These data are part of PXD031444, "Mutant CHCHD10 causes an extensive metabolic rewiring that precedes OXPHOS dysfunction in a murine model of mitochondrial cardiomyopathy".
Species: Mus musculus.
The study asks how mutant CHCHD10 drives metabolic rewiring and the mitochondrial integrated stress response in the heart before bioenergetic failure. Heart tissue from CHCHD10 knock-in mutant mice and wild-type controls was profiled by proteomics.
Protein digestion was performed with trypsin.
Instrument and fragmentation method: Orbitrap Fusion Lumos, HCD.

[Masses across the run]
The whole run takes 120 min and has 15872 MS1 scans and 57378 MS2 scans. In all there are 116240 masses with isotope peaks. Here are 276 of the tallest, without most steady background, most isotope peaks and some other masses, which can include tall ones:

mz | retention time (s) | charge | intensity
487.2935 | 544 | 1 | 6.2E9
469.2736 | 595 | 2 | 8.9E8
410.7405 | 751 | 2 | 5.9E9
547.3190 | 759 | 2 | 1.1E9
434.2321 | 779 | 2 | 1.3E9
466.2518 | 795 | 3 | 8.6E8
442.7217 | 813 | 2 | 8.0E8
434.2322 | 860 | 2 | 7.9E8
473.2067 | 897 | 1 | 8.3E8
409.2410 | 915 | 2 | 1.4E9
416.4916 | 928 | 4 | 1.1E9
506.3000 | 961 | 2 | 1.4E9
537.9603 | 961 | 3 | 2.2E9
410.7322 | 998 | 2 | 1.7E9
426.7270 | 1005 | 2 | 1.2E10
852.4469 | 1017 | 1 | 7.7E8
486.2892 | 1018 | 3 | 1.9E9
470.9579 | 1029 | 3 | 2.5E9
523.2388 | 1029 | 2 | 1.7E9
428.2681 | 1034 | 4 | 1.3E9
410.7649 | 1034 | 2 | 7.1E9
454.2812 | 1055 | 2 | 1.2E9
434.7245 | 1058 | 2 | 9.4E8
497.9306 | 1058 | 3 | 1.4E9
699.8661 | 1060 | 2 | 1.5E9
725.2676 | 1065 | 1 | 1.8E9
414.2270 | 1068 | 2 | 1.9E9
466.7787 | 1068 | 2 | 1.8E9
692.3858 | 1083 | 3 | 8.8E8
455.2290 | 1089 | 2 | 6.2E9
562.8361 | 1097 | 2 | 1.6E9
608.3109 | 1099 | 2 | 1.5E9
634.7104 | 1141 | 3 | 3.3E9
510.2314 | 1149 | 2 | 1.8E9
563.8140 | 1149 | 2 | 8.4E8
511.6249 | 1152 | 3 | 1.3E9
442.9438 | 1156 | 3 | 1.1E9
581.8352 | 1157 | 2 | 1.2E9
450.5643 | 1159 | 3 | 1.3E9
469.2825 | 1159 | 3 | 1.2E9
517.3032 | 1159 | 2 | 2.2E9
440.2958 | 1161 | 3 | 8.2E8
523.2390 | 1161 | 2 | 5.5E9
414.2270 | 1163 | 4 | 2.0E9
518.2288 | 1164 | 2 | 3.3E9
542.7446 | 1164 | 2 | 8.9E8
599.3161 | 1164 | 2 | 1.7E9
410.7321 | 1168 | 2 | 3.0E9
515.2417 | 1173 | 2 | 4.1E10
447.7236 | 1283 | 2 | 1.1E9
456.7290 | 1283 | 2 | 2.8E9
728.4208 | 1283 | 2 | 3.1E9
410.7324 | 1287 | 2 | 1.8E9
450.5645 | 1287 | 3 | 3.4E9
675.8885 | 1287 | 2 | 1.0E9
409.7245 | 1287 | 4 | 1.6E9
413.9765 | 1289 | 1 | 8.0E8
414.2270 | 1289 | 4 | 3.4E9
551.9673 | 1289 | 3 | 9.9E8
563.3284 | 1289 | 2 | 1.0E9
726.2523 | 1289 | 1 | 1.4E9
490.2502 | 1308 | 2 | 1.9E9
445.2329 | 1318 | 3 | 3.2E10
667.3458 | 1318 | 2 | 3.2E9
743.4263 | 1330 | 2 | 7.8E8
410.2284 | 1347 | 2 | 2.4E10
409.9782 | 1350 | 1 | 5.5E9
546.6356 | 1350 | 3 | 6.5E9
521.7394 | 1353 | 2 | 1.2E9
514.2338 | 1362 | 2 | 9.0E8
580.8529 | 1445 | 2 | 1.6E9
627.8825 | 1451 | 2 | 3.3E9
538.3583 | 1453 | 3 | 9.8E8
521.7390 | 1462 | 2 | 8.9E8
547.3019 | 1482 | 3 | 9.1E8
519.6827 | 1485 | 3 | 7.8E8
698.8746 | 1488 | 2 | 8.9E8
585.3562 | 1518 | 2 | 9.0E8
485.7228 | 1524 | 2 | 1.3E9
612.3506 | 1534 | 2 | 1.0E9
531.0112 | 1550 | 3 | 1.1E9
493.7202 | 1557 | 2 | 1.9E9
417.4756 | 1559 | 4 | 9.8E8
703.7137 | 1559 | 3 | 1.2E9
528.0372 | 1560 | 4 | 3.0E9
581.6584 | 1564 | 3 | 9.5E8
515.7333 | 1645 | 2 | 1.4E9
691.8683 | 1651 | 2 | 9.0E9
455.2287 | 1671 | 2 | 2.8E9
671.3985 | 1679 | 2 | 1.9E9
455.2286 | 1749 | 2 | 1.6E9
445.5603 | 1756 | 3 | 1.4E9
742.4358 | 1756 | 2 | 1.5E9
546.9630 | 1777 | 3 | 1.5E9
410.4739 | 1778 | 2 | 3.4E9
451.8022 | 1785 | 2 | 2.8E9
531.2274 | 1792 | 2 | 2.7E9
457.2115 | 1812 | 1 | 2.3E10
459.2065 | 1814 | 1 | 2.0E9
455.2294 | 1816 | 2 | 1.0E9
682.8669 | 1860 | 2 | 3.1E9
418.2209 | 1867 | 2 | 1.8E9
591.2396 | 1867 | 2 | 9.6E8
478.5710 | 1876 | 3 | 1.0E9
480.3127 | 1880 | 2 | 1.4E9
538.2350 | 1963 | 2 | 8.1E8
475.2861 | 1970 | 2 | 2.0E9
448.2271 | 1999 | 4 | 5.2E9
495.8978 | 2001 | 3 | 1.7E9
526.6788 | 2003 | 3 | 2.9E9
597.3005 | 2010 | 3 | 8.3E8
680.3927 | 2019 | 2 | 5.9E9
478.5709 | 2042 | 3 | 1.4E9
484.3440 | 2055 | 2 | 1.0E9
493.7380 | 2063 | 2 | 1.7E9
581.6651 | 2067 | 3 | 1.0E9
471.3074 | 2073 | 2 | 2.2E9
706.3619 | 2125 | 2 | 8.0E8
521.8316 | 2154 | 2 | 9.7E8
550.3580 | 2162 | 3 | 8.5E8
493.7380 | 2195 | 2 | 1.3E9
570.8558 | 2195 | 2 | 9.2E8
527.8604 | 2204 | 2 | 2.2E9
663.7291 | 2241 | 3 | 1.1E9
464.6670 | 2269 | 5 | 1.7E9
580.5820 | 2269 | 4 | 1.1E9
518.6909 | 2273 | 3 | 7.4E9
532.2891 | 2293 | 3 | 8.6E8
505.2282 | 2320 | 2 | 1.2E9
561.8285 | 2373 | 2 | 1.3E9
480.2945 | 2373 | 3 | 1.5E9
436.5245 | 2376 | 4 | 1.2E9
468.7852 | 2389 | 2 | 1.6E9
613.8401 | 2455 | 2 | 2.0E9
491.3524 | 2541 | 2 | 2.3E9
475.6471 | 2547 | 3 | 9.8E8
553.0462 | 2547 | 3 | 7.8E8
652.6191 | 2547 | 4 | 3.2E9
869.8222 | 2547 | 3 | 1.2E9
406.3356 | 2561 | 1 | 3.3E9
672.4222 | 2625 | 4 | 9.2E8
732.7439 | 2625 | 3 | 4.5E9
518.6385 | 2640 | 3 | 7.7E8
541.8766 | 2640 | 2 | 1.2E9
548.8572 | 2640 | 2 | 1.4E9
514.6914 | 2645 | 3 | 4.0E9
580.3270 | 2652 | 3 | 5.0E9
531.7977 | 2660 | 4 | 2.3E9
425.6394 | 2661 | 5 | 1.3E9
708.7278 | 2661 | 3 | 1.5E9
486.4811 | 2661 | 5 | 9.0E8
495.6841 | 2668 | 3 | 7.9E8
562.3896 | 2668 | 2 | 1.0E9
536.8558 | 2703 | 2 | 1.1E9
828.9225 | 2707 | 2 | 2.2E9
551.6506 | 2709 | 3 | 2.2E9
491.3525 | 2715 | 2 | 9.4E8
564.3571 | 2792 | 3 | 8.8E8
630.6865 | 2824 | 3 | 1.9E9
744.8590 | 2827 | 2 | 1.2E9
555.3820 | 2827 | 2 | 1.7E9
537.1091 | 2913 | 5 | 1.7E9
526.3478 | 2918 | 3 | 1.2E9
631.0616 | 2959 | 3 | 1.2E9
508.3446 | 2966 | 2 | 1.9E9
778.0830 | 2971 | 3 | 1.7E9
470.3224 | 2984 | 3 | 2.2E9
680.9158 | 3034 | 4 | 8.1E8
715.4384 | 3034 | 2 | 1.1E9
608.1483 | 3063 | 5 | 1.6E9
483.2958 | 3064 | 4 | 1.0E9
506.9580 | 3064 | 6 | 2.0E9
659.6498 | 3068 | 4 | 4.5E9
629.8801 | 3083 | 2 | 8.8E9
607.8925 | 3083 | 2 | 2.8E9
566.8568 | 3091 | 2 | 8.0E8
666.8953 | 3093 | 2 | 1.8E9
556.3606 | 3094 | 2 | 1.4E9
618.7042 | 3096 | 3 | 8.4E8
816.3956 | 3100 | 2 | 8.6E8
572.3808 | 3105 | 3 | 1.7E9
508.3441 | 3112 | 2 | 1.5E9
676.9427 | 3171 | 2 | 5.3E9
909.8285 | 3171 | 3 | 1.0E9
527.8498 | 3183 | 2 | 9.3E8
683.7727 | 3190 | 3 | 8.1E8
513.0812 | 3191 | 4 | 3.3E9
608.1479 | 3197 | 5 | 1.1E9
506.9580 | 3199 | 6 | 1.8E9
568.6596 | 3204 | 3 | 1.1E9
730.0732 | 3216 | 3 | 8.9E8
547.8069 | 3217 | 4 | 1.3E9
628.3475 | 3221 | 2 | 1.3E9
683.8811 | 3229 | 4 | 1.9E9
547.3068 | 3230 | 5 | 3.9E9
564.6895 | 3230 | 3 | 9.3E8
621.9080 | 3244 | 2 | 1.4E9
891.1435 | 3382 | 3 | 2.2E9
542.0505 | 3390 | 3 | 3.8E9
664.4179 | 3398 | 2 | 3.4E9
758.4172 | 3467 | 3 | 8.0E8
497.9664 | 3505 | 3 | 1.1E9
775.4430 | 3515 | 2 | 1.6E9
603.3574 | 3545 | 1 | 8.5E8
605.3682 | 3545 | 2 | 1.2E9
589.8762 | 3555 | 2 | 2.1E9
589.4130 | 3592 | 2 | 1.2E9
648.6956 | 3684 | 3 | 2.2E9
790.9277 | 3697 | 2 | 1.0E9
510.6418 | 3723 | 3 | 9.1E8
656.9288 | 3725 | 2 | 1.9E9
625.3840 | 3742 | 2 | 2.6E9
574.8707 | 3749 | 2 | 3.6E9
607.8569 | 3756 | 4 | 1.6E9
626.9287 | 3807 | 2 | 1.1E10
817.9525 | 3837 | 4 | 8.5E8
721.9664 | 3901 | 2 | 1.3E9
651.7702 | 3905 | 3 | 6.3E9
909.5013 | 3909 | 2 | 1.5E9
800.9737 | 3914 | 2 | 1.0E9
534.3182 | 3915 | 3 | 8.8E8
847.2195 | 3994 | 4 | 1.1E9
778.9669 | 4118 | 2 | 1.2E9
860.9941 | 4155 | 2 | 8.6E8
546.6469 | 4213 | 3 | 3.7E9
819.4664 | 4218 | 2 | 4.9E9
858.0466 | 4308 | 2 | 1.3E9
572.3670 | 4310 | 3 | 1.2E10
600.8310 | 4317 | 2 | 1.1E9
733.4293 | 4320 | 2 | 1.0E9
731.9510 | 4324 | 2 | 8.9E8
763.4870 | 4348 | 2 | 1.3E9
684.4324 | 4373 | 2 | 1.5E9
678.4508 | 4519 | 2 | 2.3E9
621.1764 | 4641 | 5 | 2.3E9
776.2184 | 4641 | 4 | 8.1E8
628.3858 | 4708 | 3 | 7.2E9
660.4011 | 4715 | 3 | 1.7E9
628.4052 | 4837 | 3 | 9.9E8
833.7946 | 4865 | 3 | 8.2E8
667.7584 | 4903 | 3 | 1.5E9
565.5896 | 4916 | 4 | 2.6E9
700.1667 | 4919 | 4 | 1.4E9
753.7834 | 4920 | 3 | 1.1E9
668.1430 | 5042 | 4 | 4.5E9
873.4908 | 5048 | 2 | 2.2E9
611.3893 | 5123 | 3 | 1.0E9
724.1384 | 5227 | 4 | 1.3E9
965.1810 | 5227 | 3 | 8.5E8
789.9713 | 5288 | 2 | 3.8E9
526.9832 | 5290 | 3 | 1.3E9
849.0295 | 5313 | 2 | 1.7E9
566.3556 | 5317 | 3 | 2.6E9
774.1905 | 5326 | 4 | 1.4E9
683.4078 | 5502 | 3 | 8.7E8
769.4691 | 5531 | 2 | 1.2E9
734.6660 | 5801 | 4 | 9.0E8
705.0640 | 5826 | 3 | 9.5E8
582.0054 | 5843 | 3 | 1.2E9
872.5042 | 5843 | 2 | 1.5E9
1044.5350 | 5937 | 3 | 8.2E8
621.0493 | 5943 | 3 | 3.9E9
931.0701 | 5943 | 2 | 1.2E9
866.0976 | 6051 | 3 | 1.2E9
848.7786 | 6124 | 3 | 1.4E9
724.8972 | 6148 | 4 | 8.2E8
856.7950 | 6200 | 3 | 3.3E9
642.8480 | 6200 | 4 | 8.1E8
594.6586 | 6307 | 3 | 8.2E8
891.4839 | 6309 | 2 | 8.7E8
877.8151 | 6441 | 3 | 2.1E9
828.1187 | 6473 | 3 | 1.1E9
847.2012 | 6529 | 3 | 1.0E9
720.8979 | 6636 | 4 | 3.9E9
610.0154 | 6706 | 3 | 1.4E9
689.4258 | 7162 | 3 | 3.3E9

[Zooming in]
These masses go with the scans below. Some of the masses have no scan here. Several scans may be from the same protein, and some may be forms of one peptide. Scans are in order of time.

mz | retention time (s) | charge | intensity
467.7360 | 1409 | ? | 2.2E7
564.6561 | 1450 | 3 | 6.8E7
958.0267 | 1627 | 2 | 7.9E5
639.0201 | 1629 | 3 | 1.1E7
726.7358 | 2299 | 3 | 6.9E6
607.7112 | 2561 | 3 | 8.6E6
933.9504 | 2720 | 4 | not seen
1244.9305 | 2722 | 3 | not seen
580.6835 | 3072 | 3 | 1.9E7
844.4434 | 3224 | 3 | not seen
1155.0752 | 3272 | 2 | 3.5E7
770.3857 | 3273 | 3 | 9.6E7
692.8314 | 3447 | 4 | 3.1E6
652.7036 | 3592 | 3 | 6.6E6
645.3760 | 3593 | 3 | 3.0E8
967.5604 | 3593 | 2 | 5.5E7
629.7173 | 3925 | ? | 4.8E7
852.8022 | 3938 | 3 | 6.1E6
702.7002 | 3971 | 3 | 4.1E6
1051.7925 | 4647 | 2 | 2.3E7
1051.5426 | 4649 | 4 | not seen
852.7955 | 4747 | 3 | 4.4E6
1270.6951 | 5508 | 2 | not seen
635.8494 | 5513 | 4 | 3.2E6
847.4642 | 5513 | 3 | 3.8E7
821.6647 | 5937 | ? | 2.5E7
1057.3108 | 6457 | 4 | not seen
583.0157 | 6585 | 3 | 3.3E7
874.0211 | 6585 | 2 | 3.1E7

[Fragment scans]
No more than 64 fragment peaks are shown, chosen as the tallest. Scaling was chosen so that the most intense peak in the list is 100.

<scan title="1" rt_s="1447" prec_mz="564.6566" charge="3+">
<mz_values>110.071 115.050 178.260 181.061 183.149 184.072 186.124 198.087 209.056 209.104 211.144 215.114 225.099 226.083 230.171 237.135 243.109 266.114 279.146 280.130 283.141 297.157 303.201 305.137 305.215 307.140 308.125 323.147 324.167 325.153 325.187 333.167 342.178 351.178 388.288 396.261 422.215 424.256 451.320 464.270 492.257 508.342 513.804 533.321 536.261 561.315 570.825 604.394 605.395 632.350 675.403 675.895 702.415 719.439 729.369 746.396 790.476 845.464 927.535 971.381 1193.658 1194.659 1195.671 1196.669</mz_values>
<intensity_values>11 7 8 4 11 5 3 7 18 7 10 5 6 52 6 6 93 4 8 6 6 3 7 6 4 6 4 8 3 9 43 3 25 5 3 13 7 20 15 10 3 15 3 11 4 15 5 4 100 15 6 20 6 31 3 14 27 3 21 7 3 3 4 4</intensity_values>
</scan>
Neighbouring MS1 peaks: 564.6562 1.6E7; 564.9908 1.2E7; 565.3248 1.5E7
Ion assignments: 110.071 Imm-H; 183.149 internal PI-CO; 209.104 internal HA; 211.144 internal PI; 215.114 a2; 225.099 b2-H2O; 226.083 b2-NH3; 237.135 internal VH; 243.109 b2; 283.141 internal ANP; 303.201 y3++; 305.215 whole tag; 323.147 internal HAN; 324.167 b3-H2O; 325.153 b3-NH3; 325.187 internal QVP; 342.178 b3; 351.178 internal NVH; 422.215 internal NVHA; 424.256 internal VPIN; 451.320 y1; 464.270 y6++; 508.342 y2; 513.804 y7++; 561.315 internal PINVH; 570.825 y8++; 605.395 y3; 632.350 internal PINVHA; 675.895 y10++; 702.415 y4-NH3; 719.439 y4; 790.476 y5; 927.535 y6
Interpretation: NQVPINVHANPGK[+304.2071] (0.99)
Protein: Myomesin-1 (Myom1, Q62234)

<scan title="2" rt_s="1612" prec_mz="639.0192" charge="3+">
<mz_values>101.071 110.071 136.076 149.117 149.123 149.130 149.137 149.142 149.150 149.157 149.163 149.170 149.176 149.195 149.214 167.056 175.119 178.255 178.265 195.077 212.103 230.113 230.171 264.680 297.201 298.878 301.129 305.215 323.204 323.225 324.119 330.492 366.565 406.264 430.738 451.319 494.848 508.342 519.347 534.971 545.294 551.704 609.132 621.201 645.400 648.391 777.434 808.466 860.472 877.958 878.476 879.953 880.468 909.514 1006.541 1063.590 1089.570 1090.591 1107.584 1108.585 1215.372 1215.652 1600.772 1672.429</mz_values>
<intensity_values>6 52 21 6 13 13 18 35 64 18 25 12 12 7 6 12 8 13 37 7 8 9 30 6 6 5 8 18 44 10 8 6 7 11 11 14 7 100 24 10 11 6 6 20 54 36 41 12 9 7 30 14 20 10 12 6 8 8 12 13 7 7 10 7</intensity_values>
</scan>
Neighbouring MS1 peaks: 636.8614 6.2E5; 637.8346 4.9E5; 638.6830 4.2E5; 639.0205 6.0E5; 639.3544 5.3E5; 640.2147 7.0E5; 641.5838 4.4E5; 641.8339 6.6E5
Ion assignments: 101.071 Imm-Q; 110.071 Imm-H; 136.076 Imm-Y; 212.103 internal TQ-H2O; 230.113 internal TQ; 301.129 internal YH; 305.215 whole tag; 323.204 y3++; 406.264 b1; 451.319 y1; 508.342 y2; 519.347 b2; 645.400 y3; 648.391 b3; 777.434 b4; 808.466 y4; 860.472 b5-H2O; 878.476 b5; 909.514 y5; 1006.541 b6; 1089.570 b7-H2O; 1107.584 b7; 1108.585 b7 isotope
Interpretation: [+304.2071]-TLEETQTYHGK[+304.2071] (0.99)
Protein: Myomesin-1 (Myom1, Q62234)

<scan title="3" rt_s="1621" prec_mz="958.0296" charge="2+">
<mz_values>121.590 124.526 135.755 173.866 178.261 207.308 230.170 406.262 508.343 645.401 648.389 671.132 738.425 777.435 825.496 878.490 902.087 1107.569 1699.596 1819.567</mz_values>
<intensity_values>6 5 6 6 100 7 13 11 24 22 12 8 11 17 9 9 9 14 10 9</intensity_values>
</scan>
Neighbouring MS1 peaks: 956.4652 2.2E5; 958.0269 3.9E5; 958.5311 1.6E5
The same neutral mass as scan 2, at another charge and at about the same time. Shared peaks include that scan's b1, b3, b4, b5, b7, y2 and y3.
Ion assignments: 406.262 b1; 508.343 y2; 645.401 y3; 648.389 b3; 777.435 b4; 878.490 b5; 1107.569 b7
Interpretation: [+304.2071]-TLEETQTYHGK[+304.2071] (0.99)
Protein: Myomesin-1 (Myom1, Q62234)

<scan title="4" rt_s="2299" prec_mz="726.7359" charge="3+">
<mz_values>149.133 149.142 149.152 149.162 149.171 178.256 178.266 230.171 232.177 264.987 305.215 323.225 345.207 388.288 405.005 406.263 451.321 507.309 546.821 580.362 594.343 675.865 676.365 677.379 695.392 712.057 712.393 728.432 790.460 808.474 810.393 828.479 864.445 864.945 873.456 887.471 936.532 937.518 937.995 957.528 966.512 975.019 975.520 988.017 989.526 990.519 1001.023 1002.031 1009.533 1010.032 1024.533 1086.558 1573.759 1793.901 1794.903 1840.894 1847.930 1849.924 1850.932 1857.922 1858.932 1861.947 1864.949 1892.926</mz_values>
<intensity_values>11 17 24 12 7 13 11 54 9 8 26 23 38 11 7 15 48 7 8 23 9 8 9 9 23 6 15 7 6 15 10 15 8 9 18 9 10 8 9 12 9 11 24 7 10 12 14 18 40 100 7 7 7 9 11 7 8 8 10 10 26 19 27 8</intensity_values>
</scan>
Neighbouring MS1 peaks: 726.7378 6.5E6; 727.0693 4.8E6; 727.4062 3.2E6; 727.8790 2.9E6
Ion assignments: 305.215 whole tag; 406.263 b1; 451.321 y1; 507.309 b2; 546.821 b7++; 580.362 y2; 594.343 b3; 675.865 b9++; 676.365 b9++ isotope; 677.379 b4-H2O; 695.392 b4; 790.460 b5-H2O; 808.474 b5; 828.479 y4; 864.445 b12++; 864.945 b12++ isotope; 936.532 b6; 957.528 y5; 1086.558 y6
Interpretation: [+304.2071]-TTSTLQREETFEK[+304.2071] (0.99)
Protein: Myomesin-1 (Myom1, Q62234)

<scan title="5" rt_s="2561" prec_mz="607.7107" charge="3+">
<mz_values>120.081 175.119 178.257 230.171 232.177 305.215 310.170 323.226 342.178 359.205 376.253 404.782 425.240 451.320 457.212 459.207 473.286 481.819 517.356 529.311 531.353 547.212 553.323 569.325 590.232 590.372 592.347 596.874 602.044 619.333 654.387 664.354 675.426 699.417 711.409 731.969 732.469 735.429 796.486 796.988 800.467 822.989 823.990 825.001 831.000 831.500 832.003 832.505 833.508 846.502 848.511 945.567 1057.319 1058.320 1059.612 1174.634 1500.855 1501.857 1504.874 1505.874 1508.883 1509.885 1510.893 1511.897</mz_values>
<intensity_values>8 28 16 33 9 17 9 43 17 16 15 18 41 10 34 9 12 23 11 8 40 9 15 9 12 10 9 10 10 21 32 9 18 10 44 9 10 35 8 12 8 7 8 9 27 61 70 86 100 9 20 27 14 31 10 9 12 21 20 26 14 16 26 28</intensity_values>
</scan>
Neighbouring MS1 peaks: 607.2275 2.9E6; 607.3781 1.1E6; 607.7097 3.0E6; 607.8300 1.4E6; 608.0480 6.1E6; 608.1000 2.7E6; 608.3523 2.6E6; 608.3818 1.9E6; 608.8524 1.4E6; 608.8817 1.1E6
Ion assignments: 175.119 y1; 305.215 whole tag; 342.178 y3-NH3; 359.205 y3; 376.253 b1; 529.311 y5; 590.372 b6++; 602.044 precursor-NH3+++; 675.426 b8++; 699.417 y7; 731.969 b9++; 732.469 b9++ isotope; 800.467 y8
Interpretation: [+304.2071]-AVNK[+304.2071]TGIGLPSR (0.90)
Protein: Myomesin-1 (Myom1, Q62234)

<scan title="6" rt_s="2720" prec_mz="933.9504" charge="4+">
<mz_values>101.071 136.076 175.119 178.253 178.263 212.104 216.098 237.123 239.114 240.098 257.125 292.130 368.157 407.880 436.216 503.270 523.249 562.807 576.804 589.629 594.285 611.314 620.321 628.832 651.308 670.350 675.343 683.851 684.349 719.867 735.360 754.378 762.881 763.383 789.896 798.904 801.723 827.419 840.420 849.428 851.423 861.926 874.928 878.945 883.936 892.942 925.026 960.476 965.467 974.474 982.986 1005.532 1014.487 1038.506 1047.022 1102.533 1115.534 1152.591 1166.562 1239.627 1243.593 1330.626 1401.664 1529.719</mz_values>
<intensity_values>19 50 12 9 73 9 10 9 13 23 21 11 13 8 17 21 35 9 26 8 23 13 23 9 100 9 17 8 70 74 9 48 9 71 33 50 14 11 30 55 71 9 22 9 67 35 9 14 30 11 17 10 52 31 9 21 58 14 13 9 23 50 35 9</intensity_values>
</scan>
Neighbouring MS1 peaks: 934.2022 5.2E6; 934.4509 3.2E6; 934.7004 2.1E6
Ion assignments: 101.071 Imm-Q; 136.076 Imm-Y; 175.119 y1; 216.098 internal SQ; 257.125 internal QQ; 292.130 internal YQ; 436.216 y4; 503.270 b6++; 523.249 y5; 576.804 b7++; 594.285 y6; 611.314 b8-H2O++; 620.321 b8++; 651.308 y7; 675.343 b9-H2O++; 684.349 b9++; 719.867 b10++; 754.378 b11-H2O++; 763.383 b11++; 789.896 b12-H2O++; 798.904 b12++; 840.420 b13-H2O++; 849.428 b13++; 851.423 y9; 883.936 b14-H2O++; 892.942 b14++; 965.467 b15-H2O++; 974.474 b15++; 1005.532 b6; 1014.487 y10; 1038.506 b16++; 1102.533 b17++; 1115.534 y11; 1152.591 b7; 1166.562 b18++; 1239.627 b8; 1243.593 y12; 1330.626 y13; 1401.664 y14; 1529.719 y15
Interpretation: [+304.2071]-RQESEAFSQASATSYQQQASQTYSLGASSSSR (0.99)
Protein: Myomesin-1 (Myom1, Q62234)

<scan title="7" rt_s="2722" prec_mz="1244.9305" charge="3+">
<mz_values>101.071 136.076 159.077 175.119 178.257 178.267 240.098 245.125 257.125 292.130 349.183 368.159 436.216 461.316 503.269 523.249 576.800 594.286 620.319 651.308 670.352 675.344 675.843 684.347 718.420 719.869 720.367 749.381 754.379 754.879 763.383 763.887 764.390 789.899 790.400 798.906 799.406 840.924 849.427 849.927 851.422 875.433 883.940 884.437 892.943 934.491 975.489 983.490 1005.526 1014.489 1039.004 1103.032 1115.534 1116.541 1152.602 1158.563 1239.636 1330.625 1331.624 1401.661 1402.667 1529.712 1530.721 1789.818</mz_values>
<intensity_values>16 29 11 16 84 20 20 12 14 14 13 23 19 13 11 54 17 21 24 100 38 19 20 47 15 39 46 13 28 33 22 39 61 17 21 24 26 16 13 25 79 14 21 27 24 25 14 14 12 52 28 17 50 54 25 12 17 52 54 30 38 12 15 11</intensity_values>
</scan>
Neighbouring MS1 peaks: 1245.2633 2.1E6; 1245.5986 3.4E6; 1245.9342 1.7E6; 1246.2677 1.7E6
The same neutral mass as scan 6, at another charge and at about the same time. The peaks in common include that scan's y6, y7, y9, y10, y11, y13, y14 and y15.
Ion assignments: 101.071 Imm-Q; 136.076 Imm-Y; 159.077 internal AS; 175.119 y1; 245.125 y2-NH3; 257.125 internal QQ; 292.130 internal YQ; 349.183 y3; 436.216 y4; 461.316 b1; 503.269 b6++; 523.249 y5; 576.800 b7++; 594.286 y6; 620.319 b8++; 651.308 y7; 675.344 b9-H2O++; 675.843 b9-H2O++ isotope; 684.347 b9++; 718.420 b3; 719.869 b10++; 720.367 b10++ isotope; 754.379 b11-H2O++; 754.879 b11-H2O++ isotope; 763.383 b11++; 763.887 b11++ isotope; 764.390 y8; 789.899 b12-H2O++; 790.400 b12-H2O++ isotope; 798.906 b12++; 799.406 b12++ isotope; 849.427 b13++; 849.927 b13++ isotope; 851.422 y9; 883.940 b14-H2O++; 884.437 b14-NH3++; 892.943 b14++; 934.491 b5; 1005.526 b6; 1014.489 y10; 1115.534 y11; 1116.541 y11 isotope; 1152.602 b7; 1239.636 b8; 1330.625 y13; 1331.624 y13 isotope; 1401.661 y14; 1402.667 y14 isotope; 1529.712 y15; 1530.721 y15 isotope
Interpretation: [+304.2071]-RQESEAFSQASATSYQQQASQTYSLGASSSSR (0.99)
Protein: Myomesin-1 (Myom1, Q62234)

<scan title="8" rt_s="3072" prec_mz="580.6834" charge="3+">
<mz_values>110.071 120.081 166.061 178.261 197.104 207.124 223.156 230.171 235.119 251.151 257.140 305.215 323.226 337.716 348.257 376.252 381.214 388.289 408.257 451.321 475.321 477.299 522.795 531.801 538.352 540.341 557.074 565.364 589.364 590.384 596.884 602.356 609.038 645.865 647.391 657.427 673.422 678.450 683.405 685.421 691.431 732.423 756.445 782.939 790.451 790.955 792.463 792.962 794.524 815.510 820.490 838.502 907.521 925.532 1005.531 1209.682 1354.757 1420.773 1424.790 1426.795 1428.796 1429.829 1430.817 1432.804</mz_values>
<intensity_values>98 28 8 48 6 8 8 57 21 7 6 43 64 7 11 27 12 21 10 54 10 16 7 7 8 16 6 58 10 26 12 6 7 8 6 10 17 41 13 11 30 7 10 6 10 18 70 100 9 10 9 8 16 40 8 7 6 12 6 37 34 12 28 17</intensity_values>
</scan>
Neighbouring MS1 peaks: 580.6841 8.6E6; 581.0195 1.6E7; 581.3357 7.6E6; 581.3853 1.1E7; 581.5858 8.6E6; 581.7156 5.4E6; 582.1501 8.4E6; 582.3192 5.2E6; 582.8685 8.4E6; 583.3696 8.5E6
Ion assignments: 110.071 Imm-H; 120.081 Imm-F; 305.215 whole tag; 348.257 a1; 376.252 b1; 408.257 y4++; 451.321 y1; 477.299 b2; 522.795 b7-H2O++; 531.801 b7++; 565.364 y2; 590.384 b3; 673.422 b4-H2O; 678.450 y3; 691.431 b4; 815.510 y4; 820.490 b5-H2O; 838.502 b5; 907.521 b6-H2O; 925.532 b6
Interpretation: [+304.2071]-ATLTFSHLNK[+304.2071] (0.99)
Protein: Myomesin-1 (Myom1, Q62234)

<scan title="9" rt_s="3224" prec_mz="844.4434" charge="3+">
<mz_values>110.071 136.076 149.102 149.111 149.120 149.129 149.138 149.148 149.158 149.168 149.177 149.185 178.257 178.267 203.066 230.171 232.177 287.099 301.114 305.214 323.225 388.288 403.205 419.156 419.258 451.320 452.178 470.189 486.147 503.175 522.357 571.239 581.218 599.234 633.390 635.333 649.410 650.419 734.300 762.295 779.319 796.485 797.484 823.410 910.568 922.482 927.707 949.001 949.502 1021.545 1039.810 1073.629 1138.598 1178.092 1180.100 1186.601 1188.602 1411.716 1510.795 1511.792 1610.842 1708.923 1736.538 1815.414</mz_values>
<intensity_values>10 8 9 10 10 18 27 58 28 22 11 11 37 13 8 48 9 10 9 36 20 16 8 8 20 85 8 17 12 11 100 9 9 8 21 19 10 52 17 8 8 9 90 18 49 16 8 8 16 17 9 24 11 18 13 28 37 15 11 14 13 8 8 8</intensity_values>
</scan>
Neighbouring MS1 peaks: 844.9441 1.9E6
Ion assignments: 305.214 whole tag; 419.258 b1; 451.320 y1; 522.357 y2; 635.333 b3; 823.410 b5; 922.482 b6; 949.001 y14++; 949.502 y14++ isotope; 1021.545 b7; 1138.598 y7; 1411.716 y9; 1510.795 y10; 1511.792 y10 isotope; 1708.923 y12
Interpretation: [+304.2071]-NTDTSVVVSWEESRDAK[+304.2071] (0.90)
Protein: Myomesin-1 (Myom1, Q62234)

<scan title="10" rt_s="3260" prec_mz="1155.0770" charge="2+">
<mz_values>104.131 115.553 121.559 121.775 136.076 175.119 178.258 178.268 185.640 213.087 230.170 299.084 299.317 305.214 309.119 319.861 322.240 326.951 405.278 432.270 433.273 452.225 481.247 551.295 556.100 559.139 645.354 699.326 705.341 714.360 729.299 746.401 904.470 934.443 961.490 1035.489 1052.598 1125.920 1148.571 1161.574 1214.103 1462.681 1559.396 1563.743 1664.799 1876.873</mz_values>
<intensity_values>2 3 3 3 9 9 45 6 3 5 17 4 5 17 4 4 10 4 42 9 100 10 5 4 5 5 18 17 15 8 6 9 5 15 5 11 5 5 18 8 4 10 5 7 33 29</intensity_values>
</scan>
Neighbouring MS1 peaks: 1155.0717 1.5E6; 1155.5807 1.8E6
Ion assignments: 136.076 Imm-Y; 175.119 y1; 213.087 internal PD; 305.214 whole tag; 405.278 a1; 433.273 b1; 452.225 y3; 551.295 y4; 645.354 b3; 714.360 y5; 746.401 b4; 904.470 b6; 934.443 y7; 961.490 b7; 1035.489 y8; 1148.571 y9; 1161.574 b9; 1563.743 y14; 1664.799 y15; 1876.873 y17
Interpretation: [+304.2071]-QPDTTGGAEITGYYVNYR (0.99)
Protein: Myomesin-1 (Myom1, Q62234)

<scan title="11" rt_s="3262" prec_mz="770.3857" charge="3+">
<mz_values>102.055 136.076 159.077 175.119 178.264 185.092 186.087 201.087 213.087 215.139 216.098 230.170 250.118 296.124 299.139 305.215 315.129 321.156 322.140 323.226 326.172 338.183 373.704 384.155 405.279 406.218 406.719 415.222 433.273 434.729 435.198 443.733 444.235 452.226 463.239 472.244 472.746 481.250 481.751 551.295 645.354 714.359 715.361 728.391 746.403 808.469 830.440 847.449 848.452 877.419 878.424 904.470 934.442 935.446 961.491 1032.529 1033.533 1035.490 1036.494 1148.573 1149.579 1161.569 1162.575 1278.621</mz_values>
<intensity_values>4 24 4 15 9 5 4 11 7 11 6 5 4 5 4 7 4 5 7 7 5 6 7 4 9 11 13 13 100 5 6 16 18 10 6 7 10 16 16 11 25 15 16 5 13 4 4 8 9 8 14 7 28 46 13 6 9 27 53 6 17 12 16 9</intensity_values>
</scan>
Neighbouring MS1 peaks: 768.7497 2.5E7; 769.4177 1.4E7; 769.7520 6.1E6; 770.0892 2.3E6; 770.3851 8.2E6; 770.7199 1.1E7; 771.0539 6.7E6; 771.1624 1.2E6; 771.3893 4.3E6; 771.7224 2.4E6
Same neutral mass as scan 10, at another charge and at about the same time. Recurring here: scan 10's b9, y1, y3, y4, y5, y7, y8 and y9.
Ion assignments: 102.055 Imm-E; 136.076 Imm-Y; 159.077 internal TG; 175.119 y1; 185.092 internal PD-CO; 186.087 internal GGA; 201.087 internal AE; 213.087 internal PD; 215.139 internal IT; 216.098 internal TGG; 305.215 whole tag; 315.129 internal GGAE; 321.156 y2-NH3; 322.140 internal TGY; 338.183 y2; 384.155 internal GYY; 405.279 a1; 415.222 internal AEIT; 433.273 b1; 435.198 y3-NH3; 452.226 y3; 551.295 y4; 645.354 b3; 714.359 y5; 728.391 b4-H2O; 746.403 b4; 847.449 b5; 848.452 b5 isotope; 877.419 y6; 904.470 b6; 934.442 y7; 961.491 b7; 1032.529 b8; 1035.490 y8; 1148.573 y9; 1161.569 b9; 1162.575 b9 isotope
Interpretation: [+304.2071]-QPDTTGGAEITGYYVNYR (0.99)
Protein: Myomesin-1 (Myom1, Q62234)

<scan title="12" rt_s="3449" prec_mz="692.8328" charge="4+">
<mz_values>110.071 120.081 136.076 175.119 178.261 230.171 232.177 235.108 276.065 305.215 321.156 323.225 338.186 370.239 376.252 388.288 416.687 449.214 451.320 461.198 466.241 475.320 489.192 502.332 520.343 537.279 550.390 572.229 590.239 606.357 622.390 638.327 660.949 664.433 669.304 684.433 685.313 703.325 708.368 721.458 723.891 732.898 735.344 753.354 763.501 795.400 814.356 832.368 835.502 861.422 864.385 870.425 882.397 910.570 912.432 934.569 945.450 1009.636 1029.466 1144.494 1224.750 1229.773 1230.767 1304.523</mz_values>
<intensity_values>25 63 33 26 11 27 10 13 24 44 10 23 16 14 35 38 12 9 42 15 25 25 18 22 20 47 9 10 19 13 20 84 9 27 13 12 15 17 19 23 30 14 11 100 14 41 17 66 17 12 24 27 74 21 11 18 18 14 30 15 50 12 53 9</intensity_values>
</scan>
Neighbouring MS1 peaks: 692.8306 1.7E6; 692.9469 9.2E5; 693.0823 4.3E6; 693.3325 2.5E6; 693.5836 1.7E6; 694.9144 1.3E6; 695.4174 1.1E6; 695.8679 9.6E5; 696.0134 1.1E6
Ion assignments: 110.071 Imm-H; 120.081 Imm-F; 136.076 Imm-Y; 175.119 y1; 276.065 internal C[+57.0215]D; 305.215 whole tag; 321.156 y2-NH3; 338.186 y2; 416.687 b7++; 449.214 y3-NH3; 461.198 a4; 466.241 y3; 489.192 b4; 502.332 internal SK[+304.2071]-H2O; 520.343 internal SK[+304.2071]; 537.279 y4; 572.229 b5-H2O; 590.239 b5; 638.327 y5; 685.313 b6-H2O; 703.325 b6; 708.368 internal K[+304.2071]C[+57.0215]D; 723.891 b10-H2O++; 732.898 b10++; 735.344 y6-H2O; 753.354 y6; 795.400 internal SK[+304.2071]C[+57.0215]D; 814.356 b7-H2O; 832.368 b7; 861.422 b12-H2O++; 864.385 y7-H2O; 870.425 b12++; 882.397 y7; 912.432 y12++; 945.450 b8; 1029.466 y8; 1144.494 y9; 1304.523 y10
Interpretation: YGMHTLEISK[+304.2071]C[+57.0215]DFEDTAQYR (0.99)
Protein: Myomesin-1 (Myom1, Q62234)

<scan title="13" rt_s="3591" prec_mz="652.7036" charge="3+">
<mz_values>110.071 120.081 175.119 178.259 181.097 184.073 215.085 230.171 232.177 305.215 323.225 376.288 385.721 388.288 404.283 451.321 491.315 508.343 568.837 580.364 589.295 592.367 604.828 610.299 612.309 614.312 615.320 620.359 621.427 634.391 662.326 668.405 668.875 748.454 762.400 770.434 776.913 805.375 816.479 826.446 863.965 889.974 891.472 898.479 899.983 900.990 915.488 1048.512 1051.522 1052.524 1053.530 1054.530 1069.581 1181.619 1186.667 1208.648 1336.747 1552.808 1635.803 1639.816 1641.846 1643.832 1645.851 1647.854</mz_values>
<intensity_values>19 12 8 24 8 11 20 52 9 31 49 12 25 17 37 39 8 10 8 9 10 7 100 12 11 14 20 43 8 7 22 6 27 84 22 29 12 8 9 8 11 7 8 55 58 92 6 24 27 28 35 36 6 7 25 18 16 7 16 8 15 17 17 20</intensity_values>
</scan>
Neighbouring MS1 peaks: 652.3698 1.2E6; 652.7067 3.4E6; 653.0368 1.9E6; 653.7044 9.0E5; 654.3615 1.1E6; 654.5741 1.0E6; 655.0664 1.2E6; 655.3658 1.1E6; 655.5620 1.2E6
Ion assignments: 305.215 whole tag; 376.288 a1; 404.283 b1; 451.321 y1; 491.315 b2; 580.364 y2; 589.295 internal PVAALD[+21.9819]; 592.367 a3; 620.359 b3; 668.875 y10++; 748.454 y4; 776.913 y12++; 816.479 b5; 1069.581 y7; 1208.648 b9; 1336.747 y10; 1552.808 y12
Interpretation: [+304.2071]-VSEPVAALDPAEK[+304.2071] plus a sodium ion in place of a proton (+21.982 Da), site not determined (0.90)
Protein: Myomesin-1 (Myom1, Q62234)

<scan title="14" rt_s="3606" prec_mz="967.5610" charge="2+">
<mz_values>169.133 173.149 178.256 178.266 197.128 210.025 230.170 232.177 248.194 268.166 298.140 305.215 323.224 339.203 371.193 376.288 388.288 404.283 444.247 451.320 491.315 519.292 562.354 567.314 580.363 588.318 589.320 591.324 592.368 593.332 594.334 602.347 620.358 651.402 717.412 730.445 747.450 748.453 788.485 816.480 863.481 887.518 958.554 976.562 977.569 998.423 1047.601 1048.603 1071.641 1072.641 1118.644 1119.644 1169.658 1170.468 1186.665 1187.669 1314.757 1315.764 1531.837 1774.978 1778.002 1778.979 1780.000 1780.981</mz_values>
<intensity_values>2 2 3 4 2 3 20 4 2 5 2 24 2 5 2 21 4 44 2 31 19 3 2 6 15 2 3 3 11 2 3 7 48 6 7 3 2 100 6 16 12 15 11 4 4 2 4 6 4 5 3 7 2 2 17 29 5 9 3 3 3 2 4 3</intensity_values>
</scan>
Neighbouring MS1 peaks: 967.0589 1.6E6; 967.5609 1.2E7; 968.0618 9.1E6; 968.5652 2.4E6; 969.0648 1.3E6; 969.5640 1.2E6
Against scan 13, the neutral mass is about 21.98 Da lighter. Shared peaks include that scan's b1, b2, b3, b5, y1, y2 and y4. Moved by the same mass: scan 13's b9 to 1186.665, y7 to 1047.601, y10 to 1314.757.
Ion assignments: 169.133 internal PV-CO; 197.128 internal PV; 268.166 internal PVA; 298.140 internal PAE; 305.215 whole tag; 339.203 internal PVAA; 371.193 internal AALD; 376.288 a1; 404.283 b1; 451.320 y1; 491.315 b2; 562.354 y2-H2O; 567.314 internal PVAALD; 580.363 y2; 592.368 a3; 602.347 b3-H2O; 620.358 b3; 651.402 y3; 717.412 b4; 730.445 y4-H2O; 748.453 y4; 788.485 a5; 816.480 b5; 863.481 y5; 887.518 b6; 958.554 b7; 976.562 y6; 977.569 y6 isotope; 1047.601 y7; 1071.641 b8; 1072.641 b8 isotope; 1118.644 y8; 1186.665 b9; 1314.757 y10
Interpretation: [+304.2071]-VSEPVAALDPAEK[+304.2071] (0.99)
Protein: Myomesin-1 (Myom1, Q62234)

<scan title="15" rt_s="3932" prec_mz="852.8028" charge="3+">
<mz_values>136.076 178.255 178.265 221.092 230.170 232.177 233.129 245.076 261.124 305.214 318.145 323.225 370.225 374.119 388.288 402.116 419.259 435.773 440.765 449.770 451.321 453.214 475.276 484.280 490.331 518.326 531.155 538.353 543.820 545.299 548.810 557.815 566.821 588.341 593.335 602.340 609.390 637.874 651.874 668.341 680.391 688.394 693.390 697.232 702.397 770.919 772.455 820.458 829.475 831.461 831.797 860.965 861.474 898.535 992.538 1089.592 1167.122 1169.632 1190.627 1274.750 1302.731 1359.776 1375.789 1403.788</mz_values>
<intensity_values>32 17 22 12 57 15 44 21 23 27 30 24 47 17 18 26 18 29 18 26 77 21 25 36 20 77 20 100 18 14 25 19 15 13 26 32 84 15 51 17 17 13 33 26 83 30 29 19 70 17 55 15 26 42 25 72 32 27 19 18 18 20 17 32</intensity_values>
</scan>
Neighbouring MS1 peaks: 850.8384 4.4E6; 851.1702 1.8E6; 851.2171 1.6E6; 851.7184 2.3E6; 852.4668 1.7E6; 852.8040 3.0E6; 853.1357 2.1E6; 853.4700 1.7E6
Ion assignments: 136.076 Imm-Y; 305.214 whole tag; 318.145 internal PYG; 419.259 b2; 451.321 y1; 490.331 a3; 518.326 b3; 538.353 y2; 545.299 y7++; 609.390 y3; 688.394 b5-CH4SO; 772.455 y4; 829.475 y5; 831.461 precursor-CH4SO+++; 898.535 b7-CH4SO; 992.538 y6; 1089.592 y7; 1302.731 b11-CH4SO; 1403.788 b12-CH4SO
Interpretation: [+304.2071]-GGVSM[+15.9949]PLSFAVTPYGYASK[+304.2071] (0.90)
Protein: Myomesin-1 (Myom1, Q62234)

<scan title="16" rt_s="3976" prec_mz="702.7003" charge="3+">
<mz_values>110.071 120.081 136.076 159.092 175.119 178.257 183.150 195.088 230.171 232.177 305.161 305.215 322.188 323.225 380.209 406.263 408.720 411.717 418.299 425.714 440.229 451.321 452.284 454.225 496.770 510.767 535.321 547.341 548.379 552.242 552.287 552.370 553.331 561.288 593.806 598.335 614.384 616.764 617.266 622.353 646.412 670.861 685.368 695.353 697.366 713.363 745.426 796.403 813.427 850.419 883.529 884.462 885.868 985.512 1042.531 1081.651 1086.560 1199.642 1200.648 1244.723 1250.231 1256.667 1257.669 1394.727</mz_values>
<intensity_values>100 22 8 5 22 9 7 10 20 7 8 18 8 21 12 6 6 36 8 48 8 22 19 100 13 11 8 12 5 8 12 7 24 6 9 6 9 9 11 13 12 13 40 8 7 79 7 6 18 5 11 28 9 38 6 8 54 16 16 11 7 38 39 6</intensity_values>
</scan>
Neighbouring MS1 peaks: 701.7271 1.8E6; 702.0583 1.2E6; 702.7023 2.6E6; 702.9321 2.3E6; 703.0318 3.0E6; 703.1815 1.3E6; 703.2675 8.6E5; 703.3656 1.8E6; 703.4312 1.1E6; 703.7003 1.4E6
Ion assignments: 110.071 Imm-H; 120.081 Imm-F; 136.076 Imm-Y; 175.119 y1; 195.088 internal HG; 305.161 y2-NH3; 305.215 whole tag; 322.188 y2; 425.714 b4++; 452.284 b1; 454.225 b5++; 510.767 b6++; 535.321 b2-H2O; 552.287 b7-H2O++; 553.331 b2; 561.288 b7++; 598.335 y4; 685.368 y5; 695.353 b3-H2O; 697.366 y12++; 713.363 b3; 796.403 y6-NH3; 813.427 y6; 850.419 b4; 884.462 y7; 985.512 y8; 1086.560 y9; 1199.642 y10; 1200.648 y10 isotope; 1256.667 y11; 1257.669 y11 isotope
Interpretation: [+304.2071]-FTC[+57.0215]HGLTTAQSYIFR (0.99)
Protein: Myomesin-1 (Myom1, Q62234)

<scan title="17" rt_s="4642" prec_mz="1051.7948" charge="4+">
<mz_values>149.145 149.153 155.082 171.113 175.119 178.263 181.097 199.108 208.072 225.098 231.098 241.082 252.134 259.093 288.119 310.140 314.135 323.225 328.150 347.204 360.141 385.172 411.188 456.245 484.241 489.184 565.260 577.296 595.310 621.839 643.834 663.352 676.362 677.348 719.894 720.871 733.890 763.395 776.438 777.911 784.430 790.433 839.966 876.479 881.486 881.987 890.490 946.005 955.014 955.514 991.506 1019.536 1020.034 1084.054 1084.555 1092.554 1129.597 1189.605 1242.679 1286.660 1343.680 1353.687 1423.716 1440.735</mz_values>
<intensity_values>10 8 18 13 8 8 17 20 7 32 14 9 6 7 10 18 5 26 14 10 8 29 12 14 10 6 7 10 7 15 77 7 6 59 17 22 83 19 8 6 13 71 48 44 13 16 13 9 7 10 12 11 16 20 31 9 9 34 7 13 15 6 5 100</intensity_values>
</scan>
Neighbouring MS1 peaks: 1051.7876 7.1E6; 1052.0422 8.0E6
Ion assignments: 155.082 internal PG; 171.113 internal PT-CO; 175.119 y1; 181.097 internal PT-H2O; 199.108 internal PT; 231.098 internal TE; 241.082 internal EE-H2O; 252.134 internal PGP; 259.093 internal EE; 288.119 internal TEG; 310.140 internal EPT-H2O; 314.135 internal PTD; 328.150 internal EPT; 347.204 y3; 360.141 internal TEE; 385.172 internal PTEG; 411.188 internal PPTD; 484.241 internal PTEGV; 489.184 internal TEEE; 565.260 internal PGPPTD; 577.296 y5; 595.310 y11++; 643.834 y12++; 676.362 y6; 677.348 b10++; 720.871 y14++; 733.890 b11++; 763.395 y7; 784.430 b5; 790.433 b12++; 839.966 b13++; 876.479 y8; 881.486 b6; 890.490 b14++; 946.005 b15-H2O++; 955.014 b15++; 955.514 b15++ isotope; 991.506 y9; 1019.536 b16++; 1020.034 b16++ isotope; 1084.054 b17++; 1084.555 b17++ isotope; 1092.554 y10; 1189.605 y11; 1286.660 y12; 1343.680 y13; 1353.687 b10; 1423.716 y14-NH3; 1440.735 y14
Interpretation: [+304.2071]-SHPSAPWTGQIIVTEEEPTEGVIPGPPTDLSVTEATR selected as M+1 (0.99)
Protein: Myomesin-1 (Myom1, Q62234)

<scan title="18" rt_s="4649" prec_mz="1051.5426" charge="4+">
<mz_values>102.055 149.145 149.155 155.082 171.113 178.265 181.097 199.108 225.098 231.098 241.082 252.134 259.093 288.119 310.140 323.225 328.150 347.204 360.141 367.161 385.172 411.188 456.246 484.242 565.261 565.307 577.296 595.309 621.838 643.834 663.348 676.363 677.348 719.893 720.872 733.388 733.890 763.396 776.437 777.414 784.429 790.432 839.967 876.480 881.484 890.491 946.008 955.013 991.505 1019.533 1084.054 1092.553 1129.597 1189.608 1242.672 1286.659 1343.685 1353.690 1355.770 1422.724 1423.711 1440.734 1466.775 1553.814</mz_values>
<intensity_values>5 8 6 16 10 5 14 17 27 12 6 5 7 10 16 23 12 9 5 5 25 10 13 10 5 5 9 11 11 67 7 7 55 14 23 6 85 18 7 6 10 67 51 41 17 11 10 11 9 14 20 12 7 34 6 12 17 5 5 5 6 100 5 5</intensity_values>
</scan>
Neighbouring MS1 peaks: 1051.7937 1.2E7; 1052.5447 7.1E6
Ion assignments: 102.055 Imm-E; 155.082 internal PG; 171.113 internal PT-CO; 181.097 internal PT-H2O; 199.108 internal PT; 231.098 internal TE; 241.082 internal EE-H2O; 252.134 internal PGP; 259.093 internal EE; 288.119 internal TEG; 310.140 internal EPT-H2O; 328.150 internal EPT; 347.204 y3; 360.141 internal TEE; 385.172 internal PTEG; 411.188 internal PPTD; 484.242 internal PTEGV; 565.261 internal PGPPTD; 577.296 y5; 595.309 y11++; 643.834 y12++; 676.363 y6; 677.348 b10++; 720.872 y14++; 733.890 b11++; 763.396 y7; 777.414 y15++; 784.429 b5; 790.432 b12++; 839.967 b13++; 876.480 y8; 881.484 b6; 890.491 b14++; 946.008 b15-H2O++; 955.013 b15++; 991.505 y9; 1019.533 b16++; 1084.054 b17++; 1092.553 y10; 1189.608 y11; 1286.659 y12; 1343.685 y13; 1353.690 b10; 1422.724 y14-H2O; 1423.711 y14-NH3; 1440.734 y14; 1466.775 b11; 1553.814 y15
Interpretation: [+304.2071]-SHPSAPWTGQIIVTEEEPTEGVIPGPPTDLSVTEATR (0.99)
Protein: Myomesin-1 (Myom1, Q62234)

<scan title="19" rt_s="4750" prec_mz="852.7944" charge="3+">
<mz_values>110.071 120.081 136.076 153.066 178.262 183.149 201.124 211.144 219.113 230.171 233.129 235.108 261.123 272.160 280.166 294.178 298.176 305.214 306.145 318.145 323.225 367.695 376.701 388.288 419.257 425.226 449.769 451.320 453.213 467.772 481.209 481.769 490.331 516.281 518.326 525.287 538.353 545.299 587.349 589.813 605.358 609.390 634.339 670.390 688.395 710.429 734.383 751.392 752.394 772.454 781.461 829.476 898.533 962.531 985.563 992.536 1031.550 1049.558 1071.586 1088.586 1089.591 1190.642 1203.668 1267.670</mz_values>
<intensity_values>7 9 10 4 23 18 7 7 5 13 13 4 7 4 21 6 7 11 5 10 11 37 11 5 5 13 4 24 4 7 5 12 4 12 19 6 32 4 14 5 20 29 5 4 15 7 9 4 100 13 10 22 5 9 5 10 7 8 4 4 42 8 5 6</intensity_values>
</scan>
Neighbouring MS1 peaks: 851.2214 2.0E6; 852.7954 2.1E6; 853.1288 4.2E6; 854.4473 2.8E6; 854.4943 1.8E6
The same precursor as scan 15, but 14 min later. The peaks in common include scan 15's y1, y2, y3, y4, y5, y6, y7 and y7++.
Ion assignments: 120.081 Imm-F; 136.076 Imm-Y; 183.149 internal PL-CO; 201.124 internal LS; 211.144 internal PL; 219.113 internal FA; 233.129 internal PY-CO; 235.108 internal SF; 261.123 internal PY; 272.160 internal AVT; 280.166 internal PLS-H2O; 298.176 internal PLS; 305.214 whole tag; 306.145 internal SFA; 318.145 internal PYG; 419.257 b2; 451.320 y1; 481.209 internal PYGY; 490.331 a3; 516.281 internal PLSFA; 518.326 b3; 538.353 y2; 545.299 y7++; 587.349 b4-H2O; 605.358 b4; 609.390 y3; 688.395 b5-CH4SO; 734.383 b5-H2O; 752.394 b5; 772.454 y4; 829.476 y5; 898.533 b7-CH4SO; 962.531 b7; 985.563 b8-CH4SO; 992.536 y6; 1031.550 b8-H2O; 1049.558 b8; 1071.586 y7-H2O; 1089.591 y7; 1190.642 y8; 1203.668 b10-CH4SO; 1267.670 b10
Interpretation: [+304.2071]-GGVSM[+15.9949]PLSFAVTPYGYASK[+304.2071] (0.99)
Protein: Myomesin-1 (Myom1, Q62234)

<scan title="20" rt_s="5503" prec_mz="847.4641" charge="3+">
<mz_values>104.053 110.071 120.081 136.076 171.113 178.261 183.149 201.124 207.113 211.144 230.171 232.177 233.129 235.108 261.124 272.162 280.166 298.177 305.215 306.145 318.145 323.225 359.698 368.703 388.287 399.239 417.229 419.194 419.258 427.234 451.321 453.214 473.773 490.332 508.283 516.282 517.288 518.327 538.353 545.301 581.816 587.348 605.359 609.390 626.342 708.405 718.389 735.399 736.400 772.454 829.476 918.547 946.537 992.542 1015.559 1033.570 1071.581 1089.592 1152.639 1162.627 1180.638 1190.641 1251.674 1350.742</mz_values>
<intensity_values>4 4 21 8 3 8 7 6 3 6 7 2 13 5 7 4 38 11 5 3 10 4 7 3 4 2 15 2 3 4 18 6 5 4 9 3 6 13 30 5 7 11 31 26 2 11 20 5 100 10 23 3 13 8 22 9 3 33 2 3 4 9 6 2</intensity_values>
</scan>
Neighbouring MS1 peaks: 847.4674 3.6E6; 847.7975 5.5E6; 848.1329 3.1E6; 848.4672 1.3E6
Compared with scan 19, the neutral mass is about 15.99 Da lighter. Recurring here: scan 19's y2, y3, y4, y5, y6, y7, y7++ and y8. Moved by the same mass: that scan's b5 to 736.400, b7 to 946.537, b8 to 1033.570, b10 to 1251.674.
Ion assignments: 104.053 Imm-M; 120.081 Imm-F; 136.076 Imm-Y; 171.113 internal AV; 183.149 internal PL-CO; 201.124 internal LS; 207.113 internal SF-CO; 211.144 internal PL; 233.129 internal PY-CO; 235.108 internal SF; 261.124 internal PY; 272.162 internal AVT; 280.166 internal PLS-H2O; 298.177 internal PLS; 305.215 whole tag; 306.145 internal SFA; 318.145 internal PYG; 419.194 internal TPYG; 419.258 b2; 451.321 y1; 490.332 a3; 516.282 internal PLSFA; 518.327 b3; 538.353 y2; 545.301 y7++; 587.348 b4-H2O; 605.359 b4; 609.390 y3; 708.405 a5; 718.389 b5-H2O; 736.400 b5; 772.454 y4; 829.476 y5; 918.547 a7; 946.537 b7; 992.542 y6; 1015.559 b8-H2O; 1033.570 b8; 1071.581 y7-H2O; 1089.592 y7; 1152.639 a9; 1162.627 b9-H2O; 1180.638 b9; 1190.641 y8; 1251.674 b10; 1350.742 b11
Interpretation: [+304.2071]-GGVSMPLSFAVTPYGYASK[+304.2071] (0.99)
Protein: Myomesin-1 (Myom1, Q62234)

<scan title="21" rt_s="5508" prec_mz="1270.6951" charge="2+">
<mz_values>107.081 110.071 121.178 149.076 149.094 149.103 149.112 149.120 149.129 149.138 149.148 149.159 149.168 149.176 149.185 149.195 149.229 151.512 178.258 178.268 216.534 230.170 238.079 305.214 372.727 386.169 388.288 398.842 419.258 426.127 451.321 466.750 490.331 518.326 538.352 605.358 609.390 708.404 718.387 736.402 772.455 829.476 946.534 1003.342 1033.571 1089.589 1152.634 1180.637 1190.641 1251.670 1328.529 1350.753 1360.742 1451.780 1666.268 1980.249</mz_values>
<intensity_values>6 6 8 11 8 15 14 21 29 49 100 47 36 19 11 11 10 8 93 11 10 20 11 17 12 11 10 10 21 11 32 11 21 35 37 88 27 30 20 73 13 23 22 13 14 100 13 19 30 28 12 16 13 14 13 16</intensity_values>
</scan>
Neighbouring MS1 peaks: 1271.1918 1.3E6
The same neutral mass as scan 20, in a different charge state and at about the same time. Shared peaks include scan 20's b11, y1, y2, y3, y4, y5, y7 and y8.
Ion assignments: 305.214 whole tag; 419.258 b2; 451.321 y1; 490.331 a3; 518.326 b3; 538.352 y2; 605.358 b4; 609.390 y3; 708.404 a5; 718.387 b5-H2O; 736.402 b5; 772.455 y4; 829.476 y5; 946.534 b7; 1033.571 b8; 1089.589 y7; 1180.637 b9; 1190.641 y8; 1251.670 b10; 1350.753 b11; 1360.742 y10; 1451.780 b12
Interpretation: [+304.2071]-GGVSMPLSFAVTPYGYASK[+304.2071] (0.99)
Protein: Myomesin-1 (Myom1, Q62234)

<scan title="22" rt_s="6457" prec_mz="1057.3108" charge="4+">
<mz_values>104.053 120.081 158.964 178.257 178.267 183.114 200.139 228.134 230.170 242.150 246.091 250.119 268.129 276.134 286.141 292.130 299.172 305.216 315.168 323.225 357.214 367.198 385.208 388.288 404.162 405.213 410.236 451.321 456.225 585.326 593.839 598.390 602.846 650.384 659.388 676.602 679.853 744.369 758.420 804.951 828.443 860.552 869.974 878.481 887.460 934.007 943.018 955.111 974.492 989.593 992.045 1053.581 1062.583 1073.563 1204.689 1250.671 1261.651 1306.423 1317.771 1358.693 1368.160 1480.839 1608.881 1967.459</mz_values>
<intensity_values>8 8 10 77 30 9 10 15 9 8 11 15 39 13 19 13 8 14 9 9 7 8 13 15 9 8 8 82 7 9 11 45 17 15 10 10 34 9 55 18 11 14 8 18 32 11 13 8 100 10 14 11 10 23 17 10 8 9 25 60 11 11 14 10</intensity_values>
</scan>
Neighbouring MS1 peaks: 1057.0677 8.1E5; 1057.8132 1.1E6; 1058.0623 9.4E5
Ion assignments: 104.053 Imm-M; 120.081 Imm-F; 183.114 b2-H2O; 200.139 internal NL-CO; 228.134 internal NL; 242.150 internal IAG; 246.091 internal MN; 268.129 internal PST-H2O; 276.134 internal QF; 286.141 internal PST; 292.130 internal YQ; 299.172 internal NIA; 305.216 whole tag; 315.168 b3; 385.208 internal PSTV; 404.162 internal SAMN; 405.213 internal LYQ; 410.236 b4-H2O; 451.321 y1; 593.839 b8-H2O++; 598.390 y2; 602.846 b8++; 650.384 b9-H2O++; 659.388 b9++; 679.853 y9++; 758.420 y3; 804.951 b11++; 860.552 b5; 869.974 b12-NH3++; 878.481 b12++; 887.460 y4; 934.007 b13-NH3++; 974.492 y5; 989.593 b6; 992.045 b14++; 1062.583 b16-NH3++; 1073.563 y6; 1204.689 b8; 1261.651 y8; 1317.771 b9; 1358.693 y9; 1480.839 b10; 1608.881 b11
Interpretation: ISNLK[+304.2071]ENTLYQFQVSAMNIAGLGAPSTVSEC[+57.0215]FK[+304.2071] (0.99)
Protein: Myomesin-1 (Myom1, Q62234)

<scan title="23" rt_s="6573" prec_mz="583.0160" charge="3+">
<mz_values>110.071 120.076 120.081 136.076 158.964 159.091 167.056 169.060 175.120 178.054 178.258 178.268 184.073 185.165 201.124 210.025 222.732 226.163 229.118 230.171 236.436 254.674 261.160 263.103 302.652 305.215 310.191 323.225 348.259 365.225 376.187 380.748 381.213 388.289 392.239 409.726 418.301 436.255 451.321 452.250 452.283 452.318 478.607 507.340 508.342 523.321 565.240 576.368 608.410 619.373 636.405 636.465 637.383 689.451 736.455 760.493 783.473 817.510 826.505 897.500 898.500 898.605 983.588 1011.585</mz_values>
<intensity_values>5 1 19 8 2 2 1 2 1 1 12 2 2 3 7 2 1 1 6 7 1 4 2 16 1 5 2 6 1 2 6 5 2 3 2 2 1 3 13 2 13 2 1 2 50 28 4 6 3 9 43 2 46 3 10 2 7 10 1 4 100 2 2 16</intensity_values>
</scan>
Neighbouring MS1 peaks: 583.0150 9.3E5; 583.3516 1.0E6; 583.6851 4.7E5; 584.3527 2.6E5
Ion assignments: 120.081 Imm-F; 201.124 internal DL-CO; 226.163 y1++; 229.118 internal DL; 254.674 y2++; 261.160 internal LF; 263.103 internal FD; 305.215 whole tag; 310.191 y3-H2O++; 376.187 internal LFD; 451.321 y1; 452.283 b1; 508.342 y2; 523.321 b2; 608.410 a3; 619.373 y3-H2O; 636.405 b3; 637.383 y3; 736.455 y4; 783.473 b4; 898.500 b5; 983.588 a6; 1011.585 b6
Interpretation: [+304.2071]-FALFDLVEGK[+304.2071] (0.99)
Protein: Myomesin-1 (Myom1, Q62234)

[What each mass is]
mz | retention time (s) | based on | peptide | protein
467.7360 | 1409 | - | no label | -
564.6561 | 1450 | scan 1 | NQVPINVHANPGK[+304.2071] | Myom1
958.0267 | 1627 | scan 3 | [+304.2071]-TLEETQTYHGK[+304.2071] | Myom1
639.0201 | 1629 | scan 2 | [+304.2071]-TLEETQTYHGK[+304.2071] | Myom1
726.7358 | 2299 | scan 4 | [+304.2071]-TTSTLQREETFEK[+304.2071] | Myom1
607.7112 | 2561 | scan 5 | [+304.2071]-AVNK[+304.2071]TGIGLPSR | Myom1
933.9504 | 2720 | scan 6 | [+304.2071]-RQESEAFSQASATSYQQQASQTYSLGASSSSR | Myom1
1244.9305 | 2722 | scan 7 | [+304.2071]-RQESEAFSQASATSYQQQASQTYSLGASSSSR | Myom1
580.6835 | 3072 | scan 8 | [+304.2071]-ATLTFSHLNK[+304.2071] | Myom1
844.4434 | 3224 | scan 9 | [+304.2071]-NTDTSVVVSWEESRDAK[+304.2071] | Myom1
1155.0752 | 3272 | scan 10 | [+304.2071]-QPDTTGGAEITGYYVNYR | Myom1
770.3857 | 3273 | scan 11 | [+304.2071]-QPDTTGGAEITGYYVNYR | Myom1
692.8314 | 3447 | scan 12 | YGMHTLEISK[+304.2071]C[+57.0215]DFEDTAQYR | Myom1
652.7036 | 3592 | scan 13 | [+304.2071]-VSEPVAALDPAEK[+304.2071], carrying a sodium ion in place of a proton (+21.982 Da) at an undetermined site | Myom1
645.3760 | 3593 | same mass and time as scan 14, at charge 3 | [+304.2071]-VSEPVAALDPAEK[+304.2071] | Myom1
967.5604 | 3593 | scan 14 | [+304.2071]-VSEPVAALDPAEK[+304.2071] | Myom1
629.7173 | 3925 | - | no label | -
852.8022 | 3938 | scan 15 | [+304.2071]-GGVSM[+15.9949]PLSFAVTPYGYASK[+304.2071] | Myom1
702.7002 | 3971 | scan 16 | [+304.2071]-FTC[+57.0215]HGLTTAQSYIFR | Myom1
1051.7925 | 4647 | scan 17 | [+304.2071]-SHPSAPWTGQIIVTEEEPTEGVIPGPPTDLSVTEATR selected as M+1 | Myom1
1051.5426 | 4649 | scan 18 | [+304.2071]-SHPSAPWTGQIIVTEEEPTEGVIPGPPTDLSVTEATR | Myom1
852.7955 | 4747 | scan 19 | [+304.2071]-GGVSM[+15.9949]PLSFAVTPYGYASK[+304.2071] | Myom1
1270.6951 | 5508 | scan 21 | [+304.2071]-GGVSMPLSFAVTPYGYASK[+304.2071] | Myom1
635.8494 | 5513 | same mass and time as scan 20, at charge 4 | [+304.2071]-GGVSMPLSFAVTPYGYASK[+304.2071] | Myom1
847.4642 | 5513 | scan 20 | [+304.2071]-GGVSMPLSFAVTPYGYASK[+304.2071] | Myom1
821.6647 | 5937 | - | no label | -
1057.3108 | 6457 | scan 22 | ISNLK[+304.2071]ENTLYQFQVSAMNIAGLGAPSTVSEC[+57.0215]FK[+304.2071] | Myom1
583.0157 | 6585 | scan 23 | [+304.2071]-FALFDLVEGK[+304.2071] | Myom1
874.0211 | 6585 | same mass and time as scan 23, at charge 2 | [+304.2071]-FALFDLVEGK[+304.2071] | Myom1

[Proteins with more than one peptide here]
- Scans 1, 2, 3, 4, 5, 6, 7, 8, 9, 10, 11, 12, 13, 14, 15, 16, 17, 18, 19, 20, 21, 22 and 23: 15 peptides of Myomesin-1 (Myom1, Q62234). These scans cover residues 55-86, 207-219, 238-248, 294-306, 313-332, 364-382, 445-454, 566-590, 595-631, 677-686, 730-746, 776-790, 938-955 and 980-1012 of its 1667 residues.